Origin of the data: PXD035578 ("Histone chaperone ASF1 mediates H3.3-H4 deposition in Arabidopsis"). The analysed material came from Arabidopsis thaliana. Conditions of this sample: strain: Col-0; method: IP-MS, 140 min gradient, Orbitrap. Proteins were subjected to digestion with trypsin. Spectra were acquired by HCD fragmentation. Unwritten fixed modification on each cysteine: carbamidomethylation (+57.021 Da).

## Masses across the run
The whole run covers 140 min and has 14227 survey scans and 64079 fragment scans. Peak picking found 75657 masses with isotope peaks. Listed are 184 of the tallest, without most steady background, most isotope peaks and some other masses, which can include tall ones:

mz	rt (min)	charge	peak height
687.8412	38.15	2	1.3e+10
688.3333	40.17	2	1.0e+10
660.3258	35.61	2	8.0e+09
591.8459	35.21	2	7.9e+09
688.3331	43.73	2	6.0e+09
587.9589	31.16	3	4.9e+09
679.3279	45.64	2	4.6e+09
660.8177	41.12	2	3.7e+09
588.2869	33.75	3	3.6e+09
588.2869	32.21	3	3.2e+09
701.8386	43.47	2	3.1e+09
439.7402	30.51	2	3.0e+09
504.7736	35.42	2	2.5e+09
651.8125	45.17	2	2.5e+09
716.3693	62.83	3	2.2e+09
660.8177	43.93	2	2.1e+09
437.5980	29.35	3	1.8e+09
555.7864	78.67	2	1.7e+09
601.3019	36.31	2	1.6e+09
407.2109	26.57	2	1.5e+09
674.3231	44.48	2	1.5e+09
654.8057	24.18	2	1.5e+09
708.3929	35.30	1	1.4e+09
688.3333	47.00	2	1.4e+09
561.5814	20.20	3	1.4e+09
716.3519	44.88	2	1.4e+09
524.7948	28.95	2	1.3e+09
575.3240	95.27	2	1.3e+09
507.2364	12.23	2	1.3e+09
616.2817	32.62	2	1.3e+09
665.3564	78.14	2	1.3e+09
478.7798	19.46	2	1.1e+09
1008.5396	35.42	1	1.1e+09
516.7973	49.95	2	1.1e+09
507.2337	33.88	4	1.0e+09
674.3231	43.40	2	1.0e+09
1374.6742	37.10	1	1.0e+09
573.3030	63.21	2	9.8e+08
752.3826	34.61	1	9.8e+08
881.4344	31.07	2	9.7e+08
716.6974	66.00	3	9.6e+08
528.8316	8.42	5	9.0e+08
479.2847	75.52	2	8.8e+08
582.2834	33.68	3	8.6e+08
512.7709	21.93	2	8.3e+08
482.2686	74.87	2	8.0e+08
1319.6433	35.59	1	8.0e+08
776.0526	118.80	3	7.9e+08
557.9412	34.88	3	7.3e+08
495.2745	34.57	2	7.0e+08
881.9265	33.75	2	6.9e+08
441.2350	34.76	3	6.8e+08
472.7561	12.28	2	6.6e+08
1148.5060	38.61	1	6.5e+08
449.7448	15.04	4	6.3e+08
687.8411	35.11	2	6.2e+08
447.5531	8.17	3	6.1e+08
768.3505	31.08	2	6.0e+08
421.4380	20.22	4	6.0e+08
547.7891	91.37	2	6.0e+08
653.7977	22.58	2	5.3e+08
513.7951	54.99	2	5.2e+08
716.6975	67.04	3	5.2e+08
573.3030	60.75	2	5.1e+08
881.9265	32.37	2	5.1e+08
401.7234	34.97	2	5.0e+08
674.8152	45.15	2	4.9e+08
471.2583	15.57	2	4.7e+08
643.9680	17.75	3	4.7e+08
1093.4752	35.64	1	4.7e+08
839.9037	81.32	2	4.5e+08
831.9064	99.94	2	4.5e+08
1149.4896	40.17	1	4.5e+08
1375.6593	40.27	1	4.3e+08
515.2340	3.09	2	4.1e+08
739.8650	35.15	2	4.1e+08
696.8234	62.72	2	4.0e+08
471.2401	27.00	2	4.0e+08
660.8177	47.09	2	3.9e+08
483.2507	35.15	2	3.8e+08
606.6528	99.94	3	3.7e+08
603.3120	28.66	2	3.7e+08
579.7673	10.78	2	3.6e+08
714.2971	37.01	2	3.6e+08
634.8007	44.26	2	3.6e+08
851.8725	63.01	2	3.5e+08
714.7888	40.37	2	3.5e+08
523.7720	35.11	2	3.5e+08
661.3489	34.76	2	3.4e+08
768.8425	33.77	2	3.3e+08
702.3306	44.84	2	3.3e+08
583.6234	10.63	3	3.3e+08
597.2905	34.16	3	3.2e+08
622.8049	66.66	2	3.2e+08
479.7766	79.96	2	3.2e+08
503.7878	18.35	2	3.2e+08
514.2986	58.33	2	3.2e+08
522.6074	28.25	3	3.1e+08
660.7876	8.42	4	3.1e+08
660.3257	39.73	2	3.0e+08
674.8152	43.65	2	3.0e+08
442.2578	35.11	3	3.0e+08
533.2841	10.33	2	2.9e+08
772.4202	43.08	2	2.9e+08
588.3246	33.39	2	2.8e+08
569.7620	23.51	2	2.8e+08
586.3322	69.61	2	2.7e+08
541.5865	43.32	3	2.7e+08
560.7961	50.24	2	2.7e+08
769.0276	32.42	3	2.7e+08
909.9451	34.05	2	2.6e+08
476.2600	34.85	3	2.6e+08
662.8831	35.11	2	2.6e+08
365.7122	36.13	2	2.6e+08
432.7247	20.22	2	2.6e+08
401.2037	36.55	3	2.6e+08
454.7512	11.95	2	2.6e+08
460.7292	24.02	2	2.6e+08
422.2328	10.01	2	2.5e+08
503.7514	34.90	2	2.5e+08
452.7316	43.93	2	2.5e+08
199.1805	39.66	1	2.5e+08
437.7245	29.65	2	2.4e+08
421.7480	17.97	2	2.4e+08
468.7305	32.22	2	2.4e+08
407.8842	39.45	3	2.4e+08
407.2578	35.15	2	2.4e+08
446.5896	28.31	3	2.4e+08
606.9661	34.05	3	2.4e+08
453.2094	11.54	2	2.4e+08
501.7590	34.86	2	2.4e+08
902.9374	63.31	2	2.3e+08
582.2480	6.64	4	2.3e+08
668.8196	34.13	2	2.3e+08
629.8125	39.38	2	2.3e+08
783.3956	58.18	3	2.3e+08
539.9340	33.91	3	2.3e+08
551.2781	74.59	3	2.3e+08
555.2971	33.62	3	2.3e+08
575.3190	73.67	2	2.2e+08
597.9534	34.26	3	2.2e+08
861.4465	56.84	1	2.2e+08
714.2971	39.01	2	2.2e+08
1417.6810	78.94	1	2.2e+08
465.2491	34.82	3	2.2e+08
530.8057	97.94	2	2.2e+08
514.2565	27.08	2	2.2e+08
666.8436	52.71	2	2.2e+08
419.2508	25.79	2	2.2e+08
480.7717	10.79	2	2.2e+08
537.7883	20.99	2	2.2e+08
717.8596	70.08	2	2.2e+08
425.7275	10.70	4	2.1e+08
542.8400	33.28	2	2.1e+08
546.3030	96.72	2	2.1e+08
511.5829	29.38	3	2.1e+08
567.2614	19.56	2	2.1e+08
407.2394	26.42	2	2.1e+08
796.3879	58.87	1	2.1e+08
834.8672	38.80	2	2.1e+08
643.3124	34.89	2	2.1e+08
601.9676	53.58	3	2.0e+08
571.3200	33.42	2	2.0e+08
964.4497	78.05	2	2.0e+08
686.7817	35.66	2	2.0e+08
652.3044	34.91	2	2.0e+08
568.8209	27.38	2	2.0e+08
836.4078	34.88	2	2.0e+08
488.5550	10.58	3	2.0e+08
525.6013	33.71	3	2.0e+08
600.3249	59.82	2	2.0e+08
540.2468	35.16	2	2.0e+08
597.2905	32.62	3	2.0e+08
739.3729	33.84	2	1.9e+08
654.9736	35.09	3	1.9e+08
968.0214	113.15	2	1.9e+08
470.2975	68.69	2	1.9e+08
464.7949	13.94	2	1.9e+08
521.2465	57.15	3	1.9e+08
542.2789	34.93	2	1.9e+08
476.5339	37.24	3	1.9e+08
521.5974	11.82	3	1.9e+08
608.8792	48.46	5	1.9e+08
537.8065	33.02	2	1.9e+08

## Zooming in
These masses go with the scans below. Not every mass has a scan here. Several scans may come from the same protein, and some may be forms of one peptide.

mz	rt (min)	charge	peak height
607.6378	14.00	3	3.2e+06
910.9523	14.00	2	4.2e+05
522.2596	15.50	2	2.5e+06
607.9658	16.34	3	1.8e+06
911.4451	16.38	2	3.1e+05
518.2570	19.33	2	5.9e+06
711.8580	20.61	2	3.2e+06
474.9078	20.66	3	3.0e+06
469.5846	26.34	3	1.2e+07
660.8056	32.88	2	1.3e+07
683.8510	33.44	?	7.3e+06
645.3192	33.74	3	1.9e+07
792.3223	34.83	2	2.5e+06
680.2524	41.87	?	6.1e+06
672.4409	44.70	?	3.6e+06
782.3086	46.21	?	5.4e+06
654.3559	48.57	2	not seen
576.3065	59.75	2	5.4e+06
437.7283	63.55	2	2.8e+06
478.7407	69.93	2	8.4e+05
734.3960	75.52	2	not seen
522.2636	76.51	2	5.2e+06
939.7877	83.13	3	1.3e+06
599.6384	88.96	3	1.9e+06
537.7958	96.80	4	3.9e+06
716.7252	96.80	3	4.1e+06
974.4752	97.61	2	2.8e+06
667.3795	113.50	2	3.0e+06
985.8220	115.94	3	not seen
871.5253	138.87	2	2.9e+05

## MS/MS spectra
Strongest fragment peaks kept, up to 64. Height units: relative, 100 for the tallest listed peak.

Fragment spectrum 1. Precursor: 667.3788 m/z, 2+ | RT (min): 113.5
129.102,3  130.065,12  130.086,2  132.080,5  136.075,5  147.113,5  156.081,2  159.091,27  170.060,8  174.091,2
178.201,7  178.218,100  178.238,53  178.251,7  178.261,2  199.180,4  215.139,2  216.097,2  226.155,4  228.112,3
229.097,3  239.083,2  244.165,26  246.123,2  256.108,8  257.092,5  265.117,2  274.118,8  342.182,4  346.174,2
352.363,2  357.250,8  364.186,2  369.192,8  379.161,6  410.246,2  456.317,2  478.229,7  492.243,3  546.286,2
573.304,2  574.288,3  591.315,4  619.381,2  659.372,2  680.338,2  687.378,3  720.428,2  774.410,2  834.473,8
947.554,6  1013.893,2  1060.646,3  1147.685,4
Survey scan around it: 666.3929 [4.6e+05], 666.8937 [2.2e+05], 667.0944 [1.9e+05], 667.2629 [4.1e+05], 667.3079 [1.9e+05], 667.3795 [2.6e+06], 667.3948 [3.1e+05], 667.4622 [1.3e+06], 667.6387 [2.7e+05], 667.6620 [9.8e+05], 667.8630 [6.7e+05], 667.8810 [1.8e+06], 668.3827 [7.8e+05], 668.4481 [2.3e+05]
Leading candidate: WSLLNTYVLPK (prob. 99%)
Peak assignments:
- 129.102: y1-H2O
- 130.086: y1-NH3
- 136.075: Y immonium
- 147.113: y1
- 159.091: W immonium
- 226.155: y2-H2O
- 244.165: y2
- 246.123: a2
- 256.108: b2-H2O
- 274.118: b2
- 346.174: internal TYV-H2O
- 357.250: y3
- 364.186: internal TYV
- 369.192: b3-H2O
- 379.161: internal NTY
- 456.317: y4
- 478.229: internal NTYV
- 492.243: internal LNTY
- 619.381: y5
- 720.428: y6
- 834.473: y7
- 947.554: y8
- 1060.646: y9

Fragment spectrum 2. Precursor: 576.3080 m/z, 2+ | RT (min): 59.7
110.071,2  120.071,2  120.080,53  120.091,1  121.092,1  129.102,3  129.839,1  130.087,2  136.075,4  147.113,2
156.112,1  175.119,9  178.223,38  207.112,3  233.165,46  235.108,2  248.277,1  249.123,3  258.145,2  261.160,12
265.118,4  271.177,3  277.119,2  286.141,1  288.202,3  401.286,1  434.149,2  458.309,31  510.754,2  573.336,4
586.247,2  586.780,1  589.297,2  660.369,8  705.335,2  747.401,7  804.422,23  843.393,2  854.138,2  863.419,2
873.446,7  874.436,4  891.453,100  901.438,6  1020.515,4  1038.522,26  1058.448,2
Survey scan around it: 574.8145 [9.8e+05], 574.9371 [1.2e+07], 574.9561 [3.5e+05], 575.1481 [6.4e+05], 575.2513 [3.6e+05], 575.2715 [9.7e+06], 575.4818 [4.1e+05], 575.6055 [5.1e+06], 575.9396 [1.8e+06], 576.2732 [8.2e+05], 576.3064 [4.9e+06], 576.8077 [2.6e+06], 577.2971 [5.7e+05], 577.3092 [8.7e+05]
Leading candidate: IFSGSSDGLIR (prob. 99%)
Peak assignments:
- 120.080: F immonium
- 175.119: y1
- 207.112: internal FS-CO
- 233.165: a2
- 235.108: internal FS
- 261.160: b2
- 271.177: y2-NH3
- 286.141: internal DGL
- 288.202: y2
- 401.286: y3
- 458.309: y4
- 510.754: y10-H2O 2+
- 573.336: y5
- 660.369: y6
- 747.401: y7
- 804.422: y8
- 873.446: y9-H2O
- 891.453: y9
- 1020.515: y10-H2O
- 1038.522: y10

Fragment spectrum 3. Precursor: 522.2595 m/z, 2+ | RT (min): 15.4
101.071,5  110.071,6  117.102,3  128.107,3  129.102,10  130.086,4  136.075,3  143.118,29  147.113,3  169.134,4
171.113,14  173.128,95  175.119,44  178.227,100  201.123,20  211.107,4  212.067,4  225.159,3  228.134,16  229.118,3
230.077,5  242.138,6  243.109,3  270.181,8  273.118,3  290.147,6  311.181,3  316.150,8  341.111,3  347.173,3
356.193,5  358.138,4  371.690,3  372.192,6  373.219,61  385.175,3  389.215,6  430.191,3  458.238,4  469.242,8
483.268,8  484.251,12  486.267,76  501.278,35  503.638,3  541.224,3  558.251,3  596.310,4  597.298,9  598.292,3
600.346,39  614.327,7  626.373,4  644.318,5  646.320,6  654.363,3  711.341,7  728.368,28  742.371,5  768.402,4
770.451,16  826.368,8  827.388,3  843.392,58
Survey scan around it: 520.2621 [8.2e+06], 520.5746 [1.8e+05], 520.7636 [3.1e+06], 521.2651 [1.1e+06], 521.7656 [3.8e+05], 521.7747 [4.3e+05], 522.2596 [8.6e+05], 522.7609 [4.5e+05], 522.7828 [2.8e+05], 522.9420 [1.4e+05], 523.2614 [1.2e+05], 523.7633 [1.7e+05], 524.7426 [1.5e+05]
Leading candidate: SLDNQPVDR (prob. 99%)
Peak assignments:
- 101.071: Q immonium
- 173.128: a2
- 175.119: y1
- 201.123: b2
- 229.118: internal LD
- 230.077: internal DN
- 243.109: internal NQ
- 273.118: y2-NH3
- 290.147: y2
- 316.150: b3
- 358.138: internal DNQ
- 372.192: y3-NH3
- 389.215: y3
- 430.191: b4
- 469.242: y4-NH3
- 486.267: y4
- 541.224: b5-NH3
- 558.251: b5
- 596.310: y5-H2O
- 597.298: y5-NH3
- 614.327: y5
- 711.341: y6-NH3
- 728.368: y6
- 826.368: y7-NH3
- 843.392: y7

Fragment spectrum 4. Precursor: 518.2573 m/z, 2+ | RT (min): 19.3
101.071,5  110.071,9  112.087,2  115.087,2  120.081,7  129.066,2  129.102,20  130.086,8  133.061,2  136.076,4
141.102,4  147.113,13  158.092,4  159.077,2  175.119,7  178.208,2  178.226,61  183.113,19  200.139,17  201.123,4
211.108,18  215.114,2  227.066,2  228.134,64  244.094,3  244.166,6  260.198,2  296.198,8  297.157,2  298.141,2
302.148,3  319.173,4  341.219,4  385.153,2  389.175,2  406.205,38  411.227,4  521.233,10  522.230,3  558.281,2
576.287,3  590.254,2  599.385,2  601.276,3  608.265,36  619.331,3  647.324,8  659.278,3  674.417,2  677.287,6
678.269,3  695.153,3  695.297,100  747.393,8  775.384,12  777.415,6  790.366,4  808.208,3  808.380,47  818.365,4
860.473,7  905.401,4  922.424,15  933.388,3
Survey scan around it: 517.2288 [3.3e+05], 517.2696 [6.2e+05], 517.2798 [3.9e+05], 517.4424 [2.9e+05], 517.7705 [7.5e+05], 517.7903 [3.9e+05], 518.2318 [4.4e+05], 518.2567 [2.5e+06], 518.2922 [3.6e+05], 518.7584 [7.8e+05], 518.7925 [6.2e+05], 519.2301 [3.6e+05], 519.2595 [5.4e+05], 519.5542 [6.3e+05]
Leading candidate: LNISSDSSGR (prob. 99%)
Peak assignments:
- 112.087: R-NH3 immonium
- 158.092: y1-NH3
- 175.119: y1
- 183.113: internal IS-H2O
- 200.139: a2
- 201.123: internal IS
- 211.108: b2-NH3
- 215.114: y2-NH3
- 228.134: b2
- 302.148: y3-NH3
- 319.173: y3
- 341.219: b3
- 389.175: y4-NH3
- 406.205: y4
- 411.227: b4-NH3
- 521.233: y5
- 590.254: y6-H2O
- 608.265: y6
- 677.287: y7-H2O
- 678.269: y7-NH3
- 695.297: y7
- 790.366: y8-H2O
- 808.380: y8
- 905.401: y9-NH3
- 922.424: y9

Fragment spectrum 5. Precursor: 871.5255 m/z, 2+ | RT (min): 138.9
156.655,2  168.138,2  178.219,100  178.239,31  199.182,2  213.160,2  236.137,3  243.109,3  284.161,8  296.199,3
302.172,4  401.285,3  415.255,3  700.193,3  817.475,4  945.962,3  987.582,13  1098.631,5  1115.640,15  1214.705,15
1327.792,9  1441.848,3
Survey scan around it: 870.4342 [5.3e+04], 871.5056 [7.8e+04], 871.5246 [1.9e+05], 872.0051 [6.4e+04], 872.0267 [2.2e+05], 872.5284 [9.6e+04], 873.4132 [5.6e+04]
Leading candidate: TSLLLVQGISTLDILR (prob. 90%)
Peak assignments:
- 284.161: b3-H2O
- 302.172: b3
- 401.285: y3
- 415.255: b4
- 817.475: y7
- 987.582: y9
- 1115.640: y10
- 1214.705: y11
- 1327.792: y12

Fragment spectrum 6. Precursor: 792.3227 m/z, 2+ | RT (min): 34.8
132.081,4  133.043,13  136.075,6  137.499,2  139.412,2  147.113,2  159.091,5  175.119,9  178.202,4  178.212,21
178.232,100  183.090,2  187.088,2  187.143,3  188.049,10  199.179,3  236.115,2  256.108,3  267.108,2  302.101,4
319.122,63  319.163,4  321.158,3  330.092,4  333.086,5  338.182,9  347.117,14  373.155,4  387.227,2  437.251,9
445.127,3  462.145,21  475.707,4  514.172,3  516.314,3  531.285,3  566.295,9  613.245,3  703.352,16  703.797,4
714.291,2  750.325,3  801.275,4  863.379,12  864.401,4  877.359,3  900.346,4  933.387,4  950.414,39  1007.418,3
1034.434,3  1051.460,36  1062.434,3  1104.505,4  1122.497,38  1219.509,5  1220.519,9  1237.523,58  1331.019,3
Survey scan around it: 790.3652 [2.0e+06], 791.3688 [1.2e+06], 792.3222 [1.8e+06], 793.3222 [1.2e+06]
Leading candidate: CWDATSCHEVYR (prob. 99%)
Peak assignments:
- 133.043: a1
- 136.075: Y immonium
- 159.091: W immonium
- 175.119: y1
- 267.108: internal HE
- 319.122: a2
- 321.158: y2-NH3
- 338.182: y2
- 347.117: b2
- 437.251: y3
- 462.145: b3
- 475.707: y7 2+
- 514.172: internal SCHE
- 566.295: y4
- 703.352: y5
- 703.797: y11-NH3 2+
- 863.379: y6
- 933.387: y7-NH3
- 950.414: y7
- 1034.434: y8-NH3
- 1051.460: y8
- 1122.497: y9
- 1219.509: y10-H2O
- 1237.523: y10

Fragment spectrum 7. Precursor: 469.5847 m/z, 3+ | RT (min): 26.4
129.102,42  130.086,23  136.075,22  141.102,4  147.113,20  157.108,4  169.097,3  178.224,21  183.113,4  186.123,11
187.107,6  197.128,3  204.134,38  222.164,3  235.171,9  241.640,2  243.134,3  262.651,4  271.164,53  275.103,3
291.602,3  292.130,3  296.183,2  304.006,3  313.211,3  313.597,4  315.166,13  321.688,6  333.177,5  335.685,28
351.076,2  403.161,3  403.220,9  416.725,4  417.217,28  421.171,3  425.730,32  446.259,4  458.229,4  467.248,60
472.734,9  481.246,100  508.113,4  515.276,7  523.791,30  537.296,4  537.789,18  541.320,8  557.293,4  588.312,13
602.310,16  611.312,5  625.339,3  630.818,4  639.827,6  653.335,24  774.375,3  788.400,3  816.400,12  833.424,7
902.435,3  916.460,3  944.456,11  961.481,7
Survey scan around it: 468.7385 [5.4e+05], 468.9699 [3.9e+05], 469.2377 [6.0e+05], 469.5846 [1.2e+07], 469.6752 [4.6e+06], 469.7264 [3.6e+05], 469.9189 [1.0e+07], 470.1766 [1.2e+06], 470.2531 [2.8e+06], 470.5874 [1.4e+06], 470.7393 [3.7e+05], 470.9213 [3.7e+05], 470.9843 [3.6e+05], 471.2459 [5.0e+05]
Leading candidate: RRLDEYQLEGK (prob. 99%)
Peak assignments:
- 129.102: y1-H2O
- 130.086: y1-NH3
- 136.075: Y immonium
- 147.113: y1
- 157.108: b2 2+
- 186.123: y2-H2O
- 187.107: y2-NH3
- 204.134: y2
- 243.134: internal LE
- 262.651: b4-NH3 2+
- 271.164: b4 2+
- 292.130: internal YQ
- 296.183: b2-NH3
- 313.211: b2
- 315.166: y3-H2O
- 333.177: y3
- 335.685: b5 2+
- 403.161: internal EYQ-H2O
- 417.217: b6 2+
- 421.171: internal EYQ
- 446.259: y4
- 472.734: b7-NH3 2+
- 481.246: b7 2+
- 537.789: b8 2+
- 541.320: b4
- 557.293: y5-NH3
- 602.310: b9 2+
- 630.818: b10 2+
- 653.335: b5-NH3
- 816.400: b6-NH3
- 833.424: b6
- 944.456: b7-NH3
- 961.481: b7

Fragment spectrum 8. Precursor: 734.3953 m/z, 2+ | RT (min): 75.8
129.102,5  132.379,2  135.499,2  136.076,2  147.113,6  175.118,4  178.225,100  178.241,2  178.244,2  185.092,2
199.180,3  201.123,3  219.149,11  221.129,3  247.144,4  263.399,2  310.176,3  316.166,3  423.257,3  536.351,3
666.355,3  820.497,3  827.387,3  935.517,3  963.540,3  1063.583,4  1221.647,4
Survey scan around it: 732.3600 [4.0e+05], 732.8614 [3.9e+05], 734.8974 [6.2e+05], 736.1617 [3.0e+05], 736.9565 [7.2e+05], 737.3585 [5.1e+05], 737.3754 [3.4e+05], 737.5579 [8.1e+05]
Leading candidate: VFSAGADGQVILYK (prob. 99%)
Peak assignments:
- 129.102: y1-H2O
- 136.076: Y immonium
- 147.113: y1
- 219.149: a2
- 247.144: b2
- 310.176: y2
- 316.166: b3-H2O
- 423.257: y3
- 536.351: y4
- 820.497: y7
- 935.517: y8
- 1063.583: y10
- 1221.647: y12

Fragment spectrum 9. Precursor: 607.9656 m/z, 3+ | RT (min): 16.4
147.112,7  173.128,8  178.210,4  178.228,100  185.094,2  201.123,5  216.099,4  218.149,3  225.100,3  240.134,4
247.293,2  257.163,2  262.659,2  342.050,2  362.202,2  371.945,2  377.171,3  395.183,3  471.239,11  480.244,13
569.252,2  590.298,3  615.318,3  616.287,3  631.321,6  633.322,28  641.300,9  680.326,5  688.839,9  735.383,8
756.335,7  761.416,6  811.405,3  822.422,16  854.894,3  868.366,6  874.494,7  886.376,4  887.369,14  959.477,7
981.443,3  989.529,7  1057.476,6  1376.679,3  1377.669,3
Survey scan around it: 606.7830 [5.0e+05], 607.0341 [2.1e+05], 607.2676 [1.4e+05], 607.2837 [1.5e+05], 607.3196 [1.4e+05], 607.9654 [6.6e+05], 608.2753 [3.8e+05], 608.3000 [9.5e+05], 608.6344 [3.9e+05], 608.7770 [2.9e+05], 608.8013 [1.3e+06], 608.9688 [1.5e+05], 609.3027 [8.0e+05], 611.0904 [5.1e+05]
Leading candidate: LSGSTN[Deamidated]GSQDLKPSSSQK (prob. 90%)
Peak assignments:
- 147.112: y1
- 173.128: a2
- 201.123: b2
- 240.134: b3-H2O
- 362.202: y3
- 615.318: y6-H2O
- 616.287: y6-NH3
- 631.321: y12 2+
- 633.322: y6
- 680.326: y13-NH3 2+
- 688.839: y13 2+
- 761.416: y7
- 854.894: y17 2+
- 874.494: y8
- 989.529: y9
- 1376.679: y13

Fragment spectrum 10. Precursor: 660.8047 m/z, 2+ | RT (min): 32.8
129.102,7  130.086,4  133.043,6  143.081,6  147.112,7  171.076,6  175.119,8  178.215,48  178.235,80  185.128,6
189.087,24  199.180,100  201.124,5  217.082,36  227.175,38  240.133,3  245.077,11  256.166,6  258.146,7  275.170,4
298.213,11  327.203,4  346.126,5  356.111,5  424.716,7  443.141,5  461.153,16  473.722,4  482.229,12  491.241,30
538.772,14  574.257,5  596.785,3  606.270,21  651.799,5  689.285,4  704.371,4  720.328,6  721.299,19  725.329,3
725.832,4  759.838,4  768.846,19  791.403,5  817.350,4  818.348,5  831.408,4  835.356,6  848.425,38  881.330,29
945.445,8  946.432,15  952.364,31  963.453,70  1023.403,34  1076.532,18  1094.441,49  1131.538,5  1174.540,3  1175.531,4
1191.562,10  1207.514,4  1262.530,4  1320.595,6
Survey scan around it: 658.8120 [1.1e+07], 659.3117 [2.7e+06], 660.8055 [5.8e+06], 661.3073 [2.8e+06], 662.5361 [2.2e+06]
Leading candidate: ILAAACDDGCVR (prob. 50%); or LLAAACDDGCVR (prob. 50%)
Peak assignments for the leading candidate:
- 133.043: C(cam) immonium
- 175.119: y1
- 199.180: a2
- 227.175: b2
- 256.166: internal LAA
- 298.213: b3
- 327.203: internal LAAA
- 491.241: y4
- 606.270: y5
- 651.799: parent-H2O 2+
- 721.299: y6
- 881.330: y7
- 952.364: y8
- 1023.403: y9
- 1094.441: y10
- 1207.514: y11

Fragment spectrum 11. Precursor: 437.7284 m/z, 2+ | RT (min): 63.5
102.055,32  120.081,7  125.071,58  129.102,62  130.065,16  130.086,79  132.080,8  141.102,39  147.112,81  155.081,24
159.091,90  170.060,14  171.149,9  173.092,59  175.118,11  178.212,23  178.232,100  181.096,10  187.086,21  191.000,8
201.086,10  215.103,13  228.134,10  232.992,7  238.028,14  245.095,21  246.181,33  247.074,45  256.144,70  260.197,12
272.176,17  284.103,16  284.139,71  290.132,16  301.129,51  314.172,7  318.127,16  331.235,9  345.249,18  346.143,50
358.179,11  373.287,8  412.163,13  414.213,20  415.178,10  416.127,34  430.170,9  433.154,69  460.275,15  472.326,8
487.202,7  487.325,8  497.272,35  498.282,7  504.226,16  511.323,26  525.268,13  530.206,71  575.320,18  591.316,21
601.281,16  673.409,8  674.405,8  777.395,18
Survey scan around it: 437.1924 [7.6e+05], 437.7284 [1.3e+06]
Leading candidate: PWMDVVK (prob. 99%)
Peak assignments:
- 129.102: y1-H2O
- 130.086: y1-NH3
- 147.112: y1
- 159.091: W immonium
- 246.181: y2
- 256.144: a2
- 284.139: b2
- 314.172: internal DVV
- 345.249: y3
- 346.143: internal MDV
- 415.178: b3
- 433.154: internal WMD
- 460.275: y4
- 530.206: b4
- 591.316: y5
- 777.395: y6

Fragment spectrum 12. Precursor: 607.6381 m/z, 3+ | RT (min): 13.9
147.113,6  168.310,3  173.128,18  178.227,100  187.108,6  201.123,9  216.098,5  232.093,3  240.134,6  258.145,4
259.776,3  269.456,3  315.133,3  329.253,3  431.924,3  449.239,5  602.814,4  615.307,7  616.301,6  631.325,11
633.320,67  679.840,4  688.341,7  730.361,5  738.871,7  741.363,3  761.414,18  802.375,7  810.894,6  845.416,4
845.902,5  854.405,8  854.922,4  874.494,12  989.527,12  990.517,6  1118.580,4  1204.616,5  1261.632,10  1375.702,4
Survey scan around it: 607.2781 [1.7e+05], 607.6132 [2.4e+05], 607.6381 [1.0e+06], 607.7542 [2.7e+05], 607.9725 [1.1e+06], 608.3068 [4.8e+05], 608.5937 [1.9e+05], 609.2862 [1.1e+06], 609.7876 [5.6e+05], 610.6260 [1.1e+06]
Against scan 9, the neutral mass is about 0.98 Da lighter. The peaks in common include scan 9's b2, y1, y6, y7, y8, y9 and y12 2+. Moved by the same mass, divided by the ion's charge: that scan's y13 to 1375.702, y13 2+ to 688.341, y17 2+ to 854.405.
Leading candidate: LSGSTNGSQDLKPSSSQK (prob. 99%)
Peak assignments:
- 147.113: y1
- 173.128: a2
- 201.123: b2
- 216.098: internal TN
- 232.093: internal SGS
- 240.134: b3-H2O
- 258.145: b3
- 449.239: y4
- 602.814: y11 2+
- 615.307: y6-H2O
- 616.301: y6-NH3
- 631.325: y12 2+
- 633.320: y6
- 679.840: y13-NH3 2+
- 688.341: y13 2+
- 730.361: b15 2+
- 738.871: y14 2+
- 761.414: y7
- 802.375: y16-NH3 2+
- 810.894: y16 2+
- 845.416: y17-H2O 2+
- 845.902: y17-NH3 2+
- 854.405: y17 2+
- 874.494: y8
- 989.527: y9
- 1204.616: y11
- 1261.632: y12
- 1375.702: y13

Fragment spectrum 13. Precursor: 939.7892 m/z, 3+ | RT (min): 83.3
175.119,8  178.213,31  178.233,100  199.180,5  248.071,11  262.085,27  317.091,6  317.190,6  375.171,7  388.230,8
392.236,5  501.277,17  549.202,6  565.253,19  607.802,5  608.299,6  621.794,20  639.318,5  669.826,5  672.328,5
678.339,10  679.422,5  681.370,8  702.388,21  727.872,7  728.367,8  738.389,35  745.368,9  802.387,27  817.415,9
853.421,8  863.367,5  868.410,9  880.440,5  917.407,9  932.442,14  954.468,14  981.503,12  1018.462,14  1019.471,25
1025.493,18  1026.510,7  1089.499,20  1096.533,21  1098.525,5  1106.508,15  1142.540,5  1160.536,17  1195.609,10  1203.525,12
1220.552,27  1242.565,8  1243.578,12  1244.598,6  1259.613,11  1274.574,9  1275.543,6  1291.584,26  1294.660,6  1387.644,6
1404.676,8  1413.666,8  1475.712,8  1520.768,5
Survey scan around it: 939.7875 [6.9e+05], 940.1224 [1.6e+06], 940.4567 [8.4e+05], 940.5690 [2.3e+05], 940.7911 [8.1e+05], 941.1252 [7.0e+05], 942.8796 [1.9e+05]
Leading candidate: CSSVDWKPSPVVALANSSDDSQVAAAR (prob. 99%)
Peak assignments:
- 175.119: y1
- 248.071: b2
- 317.091: b3-H2O
- 317.190: y3
- 388.230: y4
- 549.202: b5
- 702.388: y7
- 817.415: y8
- 863.367: b7
- 932.442: y9
- 1019.471: y10
- 1089.499: y11-NH3
- 1106.508: y11
- 1203.525: y12-NH3
- 1220.552: y12
- 1242.565: b24-NH3 2+
- 1243.578: b11
- 1274.574: y13-NH3
- 1291.584: y13
- 1387.644: y14-NH3
- 1404.676: y14
- 1413.666: b13
- 1475.712: y15

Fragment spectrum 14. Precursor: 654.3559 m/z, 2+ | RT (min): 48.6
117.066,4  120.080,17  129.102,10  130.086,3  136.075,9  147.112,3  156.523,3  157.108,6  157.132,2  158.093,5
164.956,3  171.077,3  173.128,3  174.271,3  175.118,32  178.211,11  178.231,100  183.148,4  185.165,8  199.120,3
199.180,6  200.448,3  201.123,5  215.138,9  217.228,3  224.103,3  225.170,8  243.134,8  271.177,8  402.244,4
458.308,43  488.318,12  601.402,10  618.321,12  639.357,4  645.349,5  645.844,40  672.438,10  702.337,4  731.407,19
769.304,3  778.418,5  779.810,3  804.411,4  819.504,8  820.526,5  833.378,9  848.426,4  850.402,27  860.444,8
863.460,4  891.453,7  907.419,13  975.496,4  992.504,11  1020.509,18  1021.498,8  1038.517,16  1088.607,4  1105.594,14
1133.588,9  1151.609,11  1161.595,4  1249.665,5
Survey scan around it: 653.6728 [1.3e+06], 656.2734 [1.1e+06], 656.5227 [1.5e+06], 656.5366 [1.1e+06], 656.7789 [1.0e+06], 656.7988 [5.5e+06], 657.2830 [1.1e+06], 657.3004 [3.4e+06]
Relative to scan 2, the neutral mass is about 156.10 Da heavier. Recurring here: that scan's y1, y4, y8, y9 and y10.
Leading candidate: RIFSGSSDGLIR (prob. 99%)
Peak assignments:
- 120.080: F immonium
- 157.108: y1-H2O
- 158.093: y1-NH3
- 175.118: y1
- 271.177: y2-NH3
- 458.308: y4
- 645.349: parent-H2O 2+
- 645.844: parent-NH3 2+
- 804.411: y8
- 833.378: b8-NH3
- 850.402: b8
- 891.453: y9
- 907.419: b9
- 1020.509: b10
- 1021.498: y10-NH3
- 1038.517: y10
- 1105.594: a11
- 1133.588: b11
- 1151.609: y11

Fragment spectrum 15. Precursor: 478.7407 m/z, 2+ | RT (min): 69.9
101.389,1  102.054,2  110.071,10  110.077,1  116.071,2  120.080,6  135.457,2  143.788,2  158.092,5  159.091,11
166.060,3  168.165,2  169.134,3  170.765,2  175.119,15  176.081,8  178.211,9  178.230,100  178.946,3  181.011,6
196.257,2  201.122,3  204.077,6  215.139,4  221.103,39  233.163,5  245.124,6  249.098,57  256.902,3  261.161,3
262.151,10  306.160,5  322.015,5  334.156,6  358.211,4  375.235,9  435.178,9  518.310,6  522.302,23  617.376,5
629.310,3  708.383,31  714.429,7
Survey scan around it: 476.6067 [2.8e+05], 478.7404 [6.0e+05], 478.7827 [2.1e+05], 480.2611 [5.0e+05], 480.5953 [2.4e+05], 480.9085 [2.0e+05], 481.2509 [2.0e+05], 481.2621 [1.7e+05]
Leading candidate: [Gln->pyro-Glu]-QHWFISR (prob. 99%)
Peak assignments:
- 110.071: H immonium
- 120.080: F immonium
- 158.092: y1-NH3
- 159.091: W immonium
- 175.119: y1
- 201.122: internal IS
- 221.103: a2
- 233.163: internal FI-CO
- 245.124: y2-NH3
- 249.098: b2
- 261.161: internal FI
- 262.151: y2
- 306.160: internal WF-CO
- 334.156: internal WF
- 358.211: y3-NH3
- 375.235: y3
- 435.178: b3
- 522.302: y4
- 708.383: y5

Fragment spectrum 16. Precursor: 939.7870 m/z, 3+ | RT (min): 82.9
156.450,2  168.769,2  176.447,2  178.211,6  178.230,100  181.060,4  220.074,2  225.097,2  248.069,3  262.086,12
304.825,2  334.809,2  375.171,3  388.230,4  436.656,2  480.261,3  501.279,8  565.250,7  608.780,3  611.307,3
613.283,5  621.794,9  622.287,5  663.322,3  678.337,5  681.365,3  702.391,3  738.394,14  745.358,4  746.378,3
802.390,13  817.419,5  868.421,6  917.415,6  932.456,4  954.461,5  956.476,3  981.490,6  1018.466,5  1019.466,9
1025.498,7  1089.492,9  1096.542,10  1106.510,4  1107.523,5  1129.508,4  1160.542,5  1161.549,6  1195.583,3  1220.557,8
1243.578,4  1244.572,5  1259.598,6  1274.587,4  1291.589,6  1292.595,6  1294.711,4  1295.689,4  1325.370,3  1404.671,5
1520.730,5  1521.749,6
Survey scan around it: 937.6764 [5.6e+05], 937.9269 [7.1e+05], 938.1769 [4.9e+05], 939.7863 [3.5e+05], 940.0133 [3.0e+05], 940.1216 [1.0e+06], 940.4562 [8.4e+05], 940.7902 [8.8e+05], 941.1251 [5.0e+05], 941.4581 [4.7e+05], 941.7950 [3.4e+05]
The same precursor as scan 13 and at about the same time. Shared peaks include that scan's y7, y8, y9, y10, y11, y12, y13 and y14.
Leading candidate: CSSVDWKPSPVVALANSSDDSQVAAAR (prob. 90%)
Peak assignments:
- 220.074: a2
- 248.069: b2
- 388.230: y4
- 613.283: b11-H2O 2+
- 622.287: b11 2+
- 663.322: b12-NH3 2+
- 702.391: y7
- 817.419: y8
- 932.456: y9
- 1019.466: y10
- 1089.492: y11-NH3
- 1106.510: y11
- 1220.557: y12
- 1243.578: b11
- 1244.572: b11 isotope
- 1291.589: y13
- 1292.595: y13 isotope
- 1404.671: y14

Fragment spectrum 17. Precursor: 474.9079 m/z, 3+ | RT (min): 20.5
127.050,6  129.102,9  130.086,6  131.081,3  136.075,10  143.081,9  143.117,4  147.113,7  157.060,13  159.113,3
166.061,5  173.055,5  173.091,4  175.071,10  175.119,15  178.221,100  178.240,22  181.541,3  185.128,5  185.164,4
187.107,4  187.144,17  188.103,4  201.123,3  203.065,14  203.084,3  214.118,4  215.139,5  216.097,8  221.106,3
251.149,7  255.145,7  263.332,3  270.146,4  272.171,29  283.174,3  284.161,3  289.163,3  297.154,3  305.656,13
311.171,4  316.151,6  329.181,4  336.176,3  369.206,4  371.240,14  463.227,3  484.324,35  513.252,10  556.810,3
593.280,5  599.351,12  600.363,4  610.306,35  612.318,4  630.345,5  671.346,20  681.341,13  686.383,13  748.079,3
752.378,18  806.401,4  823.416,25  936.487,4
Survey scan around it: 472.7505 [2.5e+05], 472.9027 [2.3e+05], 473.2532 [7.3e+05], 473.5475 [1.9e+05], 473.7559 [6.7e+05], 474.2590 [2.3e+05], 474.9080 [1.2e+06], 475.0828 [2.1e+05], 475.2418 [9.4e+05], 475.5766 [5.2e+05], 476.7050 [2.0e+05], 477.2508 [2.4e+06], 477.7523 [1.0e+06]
Leading candidate: GDVNTLAAAPSHNR (prob. 99%)
Peak assignments:
- 173.055: b2
- 175.119: y1
- 214.118: internal AAA
- 289.163: y2
- 305.656: y5 2+
- 311.171: internal AAAP
- 329.181: internal NTL
- 513.252: y4
- 593.280: y5-NH3
- 610.306: y5
- 681.341: y6
- 752.378: y7
- 823.416: y8

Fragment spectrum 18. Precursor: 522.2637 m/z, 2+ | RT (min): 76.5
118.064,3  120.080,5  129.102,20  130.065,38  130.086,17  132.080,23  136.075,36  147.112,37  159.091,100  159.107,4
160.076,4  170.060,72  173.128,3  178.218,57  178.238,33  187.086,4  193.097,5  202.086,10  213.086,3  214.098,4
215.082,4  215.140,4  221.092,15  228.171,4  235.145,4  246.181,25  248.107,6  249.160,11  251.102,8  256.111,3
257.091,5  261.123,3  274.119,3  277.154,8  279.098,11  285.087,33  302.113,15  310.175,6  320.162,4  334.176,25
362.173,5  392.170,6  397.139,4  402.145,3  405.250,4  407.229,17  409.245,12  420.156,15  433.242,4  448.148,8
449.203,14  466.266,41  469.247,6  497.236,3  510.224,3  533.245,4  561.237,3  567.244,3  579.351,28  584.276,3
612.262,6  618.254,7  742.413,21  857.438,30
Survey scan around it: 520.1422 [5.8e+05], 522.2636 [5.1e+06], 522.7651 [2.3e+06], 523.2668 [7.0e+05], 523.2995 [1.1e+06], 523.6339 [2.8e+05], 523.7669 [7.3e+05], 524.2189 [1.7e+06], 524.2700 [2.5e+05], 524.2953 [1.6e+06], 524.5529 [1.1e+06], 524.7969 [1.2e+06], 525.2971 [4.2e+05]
Leading candidate: WDYIGYVK (prob. 99%)
Peak assignments:
- 129.102: y1-H2O
- 130.086: y1-NH3
- 136.075: Y immonium
- 147.112: y1
- 159.091: W immonium
- 228.171: y2-H2O
- 246.181: y2
- 274.119: a2
- 302.113: b2
- 320.162: internal GYV
- 334.176: internal YIG
- 409.245: y3
- 433.242: internal IGYV
- 449.203: internal DYIG
- 466.266: y4
- 497.236: internal YIGY
- 579.351: y5
- 742.413: y6
- 857.438: y7

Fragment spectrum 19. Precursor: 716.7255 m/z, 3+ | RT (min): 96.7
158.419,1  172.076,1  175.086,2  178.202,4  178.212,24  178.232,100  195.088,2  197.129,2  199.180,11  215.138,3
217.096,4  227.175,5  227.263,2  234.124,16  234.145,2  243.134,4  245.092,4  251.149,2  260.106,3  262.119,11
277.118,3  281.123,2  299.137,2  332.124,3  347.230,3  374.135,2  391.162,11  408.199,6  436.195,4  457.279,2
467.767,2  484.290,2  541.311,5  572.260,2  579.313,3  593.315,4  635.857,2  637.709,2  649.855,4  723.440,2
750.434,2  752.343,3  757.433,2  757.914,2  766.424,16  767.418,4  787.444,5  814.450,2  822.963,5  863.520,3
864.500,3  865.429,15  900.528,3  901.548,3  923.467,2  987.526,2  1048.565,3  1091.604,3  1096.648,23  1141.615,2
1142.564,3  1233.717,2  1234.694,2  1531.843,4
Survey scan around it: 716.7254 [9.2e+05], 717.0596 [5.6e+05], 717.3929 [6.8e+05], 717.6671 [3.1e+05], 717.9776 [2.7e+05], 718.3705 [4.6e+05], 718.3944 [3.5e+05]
Leading candidate: NFEILPSNHPVLFVGHLSK (prob. 99%)
Peak assignments:
- 234.124: a2
- 234.145: y2
- 245.092: b2-NH3
- 262.119: b2
- 281.123: internal PSN-H2O
- 299.137: internal PSN
- 347.230: y3
- 374.135: b3-NH3
- 391.162: b3
- 436.195: internal PSNH
- 457.279: internal PVLF
- 484.290: y4
- 541.311: y5
- 757.914: y14-NH3 2+
- 766.424: y14 2+
- 787.444: y7
- 814.450: y15-NH3 2+
- 822.963: y15 2+
- 900.528: y8
- 1096.648: y10
- 1233.717: y11
- 1531.843: y14

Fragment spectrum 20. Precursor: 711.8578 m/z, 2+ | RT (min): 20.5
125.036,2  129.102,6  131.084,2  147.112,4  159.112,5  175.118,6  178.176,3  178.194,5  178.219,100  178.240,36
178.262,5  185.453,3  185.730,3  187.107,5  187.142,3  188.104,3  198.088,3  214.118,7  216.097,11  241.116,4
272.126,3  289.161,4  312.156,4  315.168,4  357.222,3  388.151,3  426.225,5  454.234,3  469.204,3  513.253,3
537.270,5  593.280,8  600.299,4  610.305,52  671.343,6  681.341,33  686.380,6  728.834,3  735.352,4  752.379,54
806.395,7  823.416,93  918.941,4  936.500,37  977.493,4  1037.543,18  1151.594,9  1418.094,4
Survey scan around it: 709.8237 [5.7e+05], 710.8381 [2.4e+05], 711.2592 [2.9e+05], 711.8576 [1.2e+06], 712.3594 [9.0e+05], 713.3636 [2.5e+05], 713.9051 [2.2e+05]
Same neutral mass as scan 17, at another charge and at about the same time. The peaks in common include that scan's y1, y2, y4, y5, y6, y7 and y8.
Leading candidate: GDVNTLAAAPSHNR (prob. 99%)
Peak assignments:
- 175.118: y1
- 188.104: internal NT-CO
- 198.088: internal NT-H2O
- 214.118: internal VN
- 216.097: internal NT
- 272.126: b3
- 289.161: y2
- 315.168: internal VNT
- 426.225: y3
- 469.204: b5-H2O
- 513.253: y4
- 593.280: y5-NH3
- 600.299: b6
- 610.305: y5
- 681.341: y6
- 735.352: y7-NH3
- 752.379: y7
- 806.395: y8-NH3
- 823.416: y8
- 936.500: y9
- 1037.543: y10
- 1151.594: y11

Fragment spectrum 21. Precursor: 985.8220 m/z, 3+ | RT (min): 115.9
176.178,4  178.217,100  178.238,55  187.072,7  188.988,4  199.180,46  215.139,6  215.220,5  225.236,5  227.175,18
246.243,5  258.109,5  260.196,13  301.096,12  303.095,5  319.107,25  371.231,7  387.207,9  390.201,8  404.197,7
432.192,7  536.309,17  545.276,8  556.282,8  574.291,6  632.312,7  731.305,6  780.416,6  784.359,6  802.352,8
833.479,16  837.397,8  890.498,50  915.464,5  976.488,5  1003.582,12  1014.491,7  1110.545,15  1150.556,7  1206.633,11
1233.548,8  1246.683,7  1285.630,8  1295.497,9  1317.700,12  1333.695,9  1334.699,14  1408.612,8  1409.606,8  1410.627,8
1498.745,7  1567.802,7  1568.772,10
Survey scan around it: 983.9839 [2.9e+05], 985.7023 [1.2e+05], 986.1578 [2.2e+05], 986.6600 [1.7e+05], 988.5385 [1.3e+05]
Leading candidate: IICSAISNTGSHFAYSDQIGPSLFELK (prob. 90%)
Peak assignments:
- 199.180: a2
- 227.175: b2
- 260.196: y2
- 301.096: internal CSA-H2O
- 319.107: internal CSA
- 371.231: y3-H2O
- 387.207: b3
- 390.201: internal LFE
- 432.192: internal ICSA
- 536.309: y4
- 545.276: b5
- 574.291: internal PSLFE
- 833.479: y7
- 890.498: y8
- 1003.582: y9
- 1333.695: y12
- 1334.699: y12 isotope
- 1567.802: y14

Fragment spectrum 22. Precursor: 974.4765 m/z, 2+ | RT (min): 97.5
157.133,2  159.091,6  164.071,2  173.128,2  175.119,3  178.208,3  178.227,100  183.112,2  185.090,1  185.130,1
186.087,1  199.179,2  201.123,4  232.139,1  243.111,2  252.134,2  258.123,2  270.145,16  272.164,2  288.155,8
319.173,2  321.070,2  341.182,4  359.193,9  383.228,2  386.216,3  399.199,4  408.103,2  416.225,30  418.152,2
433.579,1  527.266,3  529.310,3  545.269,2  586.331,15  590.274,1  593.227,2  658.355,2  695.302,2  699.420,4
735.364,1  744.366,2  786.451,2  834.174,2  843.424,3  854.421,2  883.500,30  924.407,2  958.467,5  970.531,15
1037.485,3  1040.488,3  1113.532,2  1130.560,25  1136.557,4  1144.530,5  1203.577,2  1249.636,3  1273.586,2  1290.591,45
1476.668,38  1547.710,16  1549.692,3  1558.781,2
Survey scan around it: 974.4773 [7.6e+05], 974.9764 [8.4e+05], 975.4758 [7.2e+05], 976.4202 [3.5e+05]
Leading candidate: ISSLAWCCSPSIGLPSGR (prob. 99%)
Peak assignments:
- 157.133: internal LA-CO
- 159.091: W immonium
- 173.128: a2
- 175.119: y1
- 183.112: b2-H2O
- 185.090: internal SP
- 185.130: internal LA
- 201.123: b2
- 232.139: y2
- 258.123: internal AW
- 270.145: b3-H2O
- 288.155: b3
- 319.173: y3
- 321.070: internal CC
- 359.193: internal SSLA
- 383.228: b4-H2O
- 399.199: y4-NH3
- 408.103: internal CCS
- 416.225: y4
- 418.152: internal AWC
- 529.310: y5
- 586.331: y6
- 658.355: b6
- 699.420: y7
- 786.451: y8
- 883.500: y9
- 970.531: y10
- 1113.532: y11-NH3
- 1130.560: y11
- 1290.591: y12
- 1476.668: y13
- 1547.710: y14

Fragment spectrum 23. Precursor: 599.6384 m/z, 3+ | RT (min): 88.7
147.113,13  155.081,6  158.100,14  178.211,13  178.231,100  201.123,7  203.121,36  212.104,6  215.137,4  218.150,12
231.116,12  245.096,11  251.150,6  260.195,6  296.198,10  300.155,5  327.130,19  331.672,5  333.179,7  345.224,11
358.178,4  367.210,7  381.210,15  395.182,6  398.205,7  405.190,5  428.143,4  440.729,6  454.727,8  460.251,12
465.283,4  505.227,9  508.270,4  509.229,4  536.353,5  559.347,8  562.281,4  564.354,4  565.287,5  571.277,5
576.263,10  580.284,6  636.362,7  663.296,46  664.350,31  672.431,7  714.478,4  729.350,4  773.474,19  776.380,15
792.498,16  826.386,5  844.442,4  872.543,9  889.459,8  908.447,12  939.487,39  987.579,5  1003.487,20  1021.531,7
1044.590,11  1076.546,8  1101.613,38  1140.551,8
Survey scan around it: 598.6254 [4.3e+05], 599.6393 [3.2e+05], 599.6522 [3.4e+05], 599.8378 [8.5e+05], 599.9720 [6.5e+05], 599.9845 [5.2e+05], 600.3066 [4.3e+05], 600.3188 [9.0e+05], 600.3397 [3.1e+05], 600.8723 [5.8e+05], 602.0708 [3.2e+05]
Leading candidate: WAHLGVPM[Oxidation]LISAGDDAK (prob. 99%)
Peak assignments:
- 147.113: y1
- 201.123: y2-NH3
- 218.150: y2
- 333.179: y3
- 358.178: internal PM[Oxidation]L
- 381.210: b7 2+
- 395.182: b3
- 454.727: b8 2+
- 505.227: y5
- 508.270: b4
- 565.287: b5
- 576.263: y6
- 636.362: a6
- 663.296: y7
- 664.350: b6
- 776.380: y8
- 844.442: b8-CH4SO
- 889.459: y9
- 908.447: b8
- 1021.531: b9

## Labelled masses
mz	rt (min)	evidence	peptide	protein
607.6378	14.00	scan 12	LSGSTNGSQDLKPSSSQK	PCN
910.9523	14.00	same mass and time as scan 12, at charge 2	LSGSTNGSQDLKPSSSQK	PCN
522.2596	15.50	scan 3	SLDNQPVDR	PCN
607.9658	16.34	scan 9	LSGSTN[Deamidated]GSQDLKPSSSQK	PCN
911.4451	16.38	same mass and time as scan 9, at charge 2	LSGSTN[Deamidated]GSQDLKPSSSQK	PCN
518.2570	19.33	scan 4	LNISSDSSGR	PCN
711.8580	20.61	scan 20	GDVNTLAAAPSHNR	PCN
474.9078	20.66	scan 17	GDVNTLAAAPSHNR	PCN
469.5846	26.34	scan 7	RRLDEYQLEGK	PCN
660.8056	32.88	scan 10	ILAAACDDGCVR (I or L uncertain)	PCN
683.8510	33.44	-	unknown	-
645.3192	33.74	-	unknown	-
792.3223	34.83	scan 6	CWDATSCHEVYR	PCN
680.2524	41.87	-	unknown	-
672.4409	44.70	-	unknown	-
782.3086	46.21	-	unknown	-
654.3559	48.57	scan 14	RIFSGSSDGLIR	PCN
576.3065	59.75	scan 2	IFSGSSDGLIR	PCN
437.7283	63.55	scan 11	PWMDVVK	PCN
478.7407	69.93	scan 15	[Gln->pyro-Glu]-QHWFISR	PCN
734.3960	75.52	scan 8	VFSAGADGQVILYK	PCN
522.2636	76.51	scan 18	WDYIGYVK	PCN
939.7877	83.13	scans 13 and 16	CSSVDWKPSPVVALANSSDDSQVAAAR	PCN
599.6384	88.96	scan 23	WAHLGVPM[Oxidation]LISAGDDAK	PCN
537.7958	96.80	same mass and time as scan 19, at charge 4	NFEILPSNHPVLFVGHLSK	PCN
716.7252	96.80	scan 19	NFEILPSNHPVLFVGHLSK	PCN
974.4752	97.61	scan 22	ISSLAWCCSPSIGLPSGR	PCN
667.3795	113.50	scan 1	WSLLNTYVLPK	PCN
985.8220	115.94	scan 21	IICSAISNTGSHFAYSDQIGPSLFELK	PCN
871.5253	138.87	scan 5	TSLLLVQGISTLDILR	PCN

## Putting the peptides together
- Scans 1, 2, 3, 4, 5, 6, 7, 8, 9, 10, 11, 12, 13, 14, 15, 16, 17, 18, 19, 20, 21, 22 and 23: 20 peptides of WD repeat-containing protein PCN (PCN, Q8RXU6). These scans cover residues 6-32, 63-80, 167-178, 212-235, 290-343, 391-407, 444-469, 486-512, 619-625, 666-676, 752-762, 768-786 and 795-810 of its 815 residues.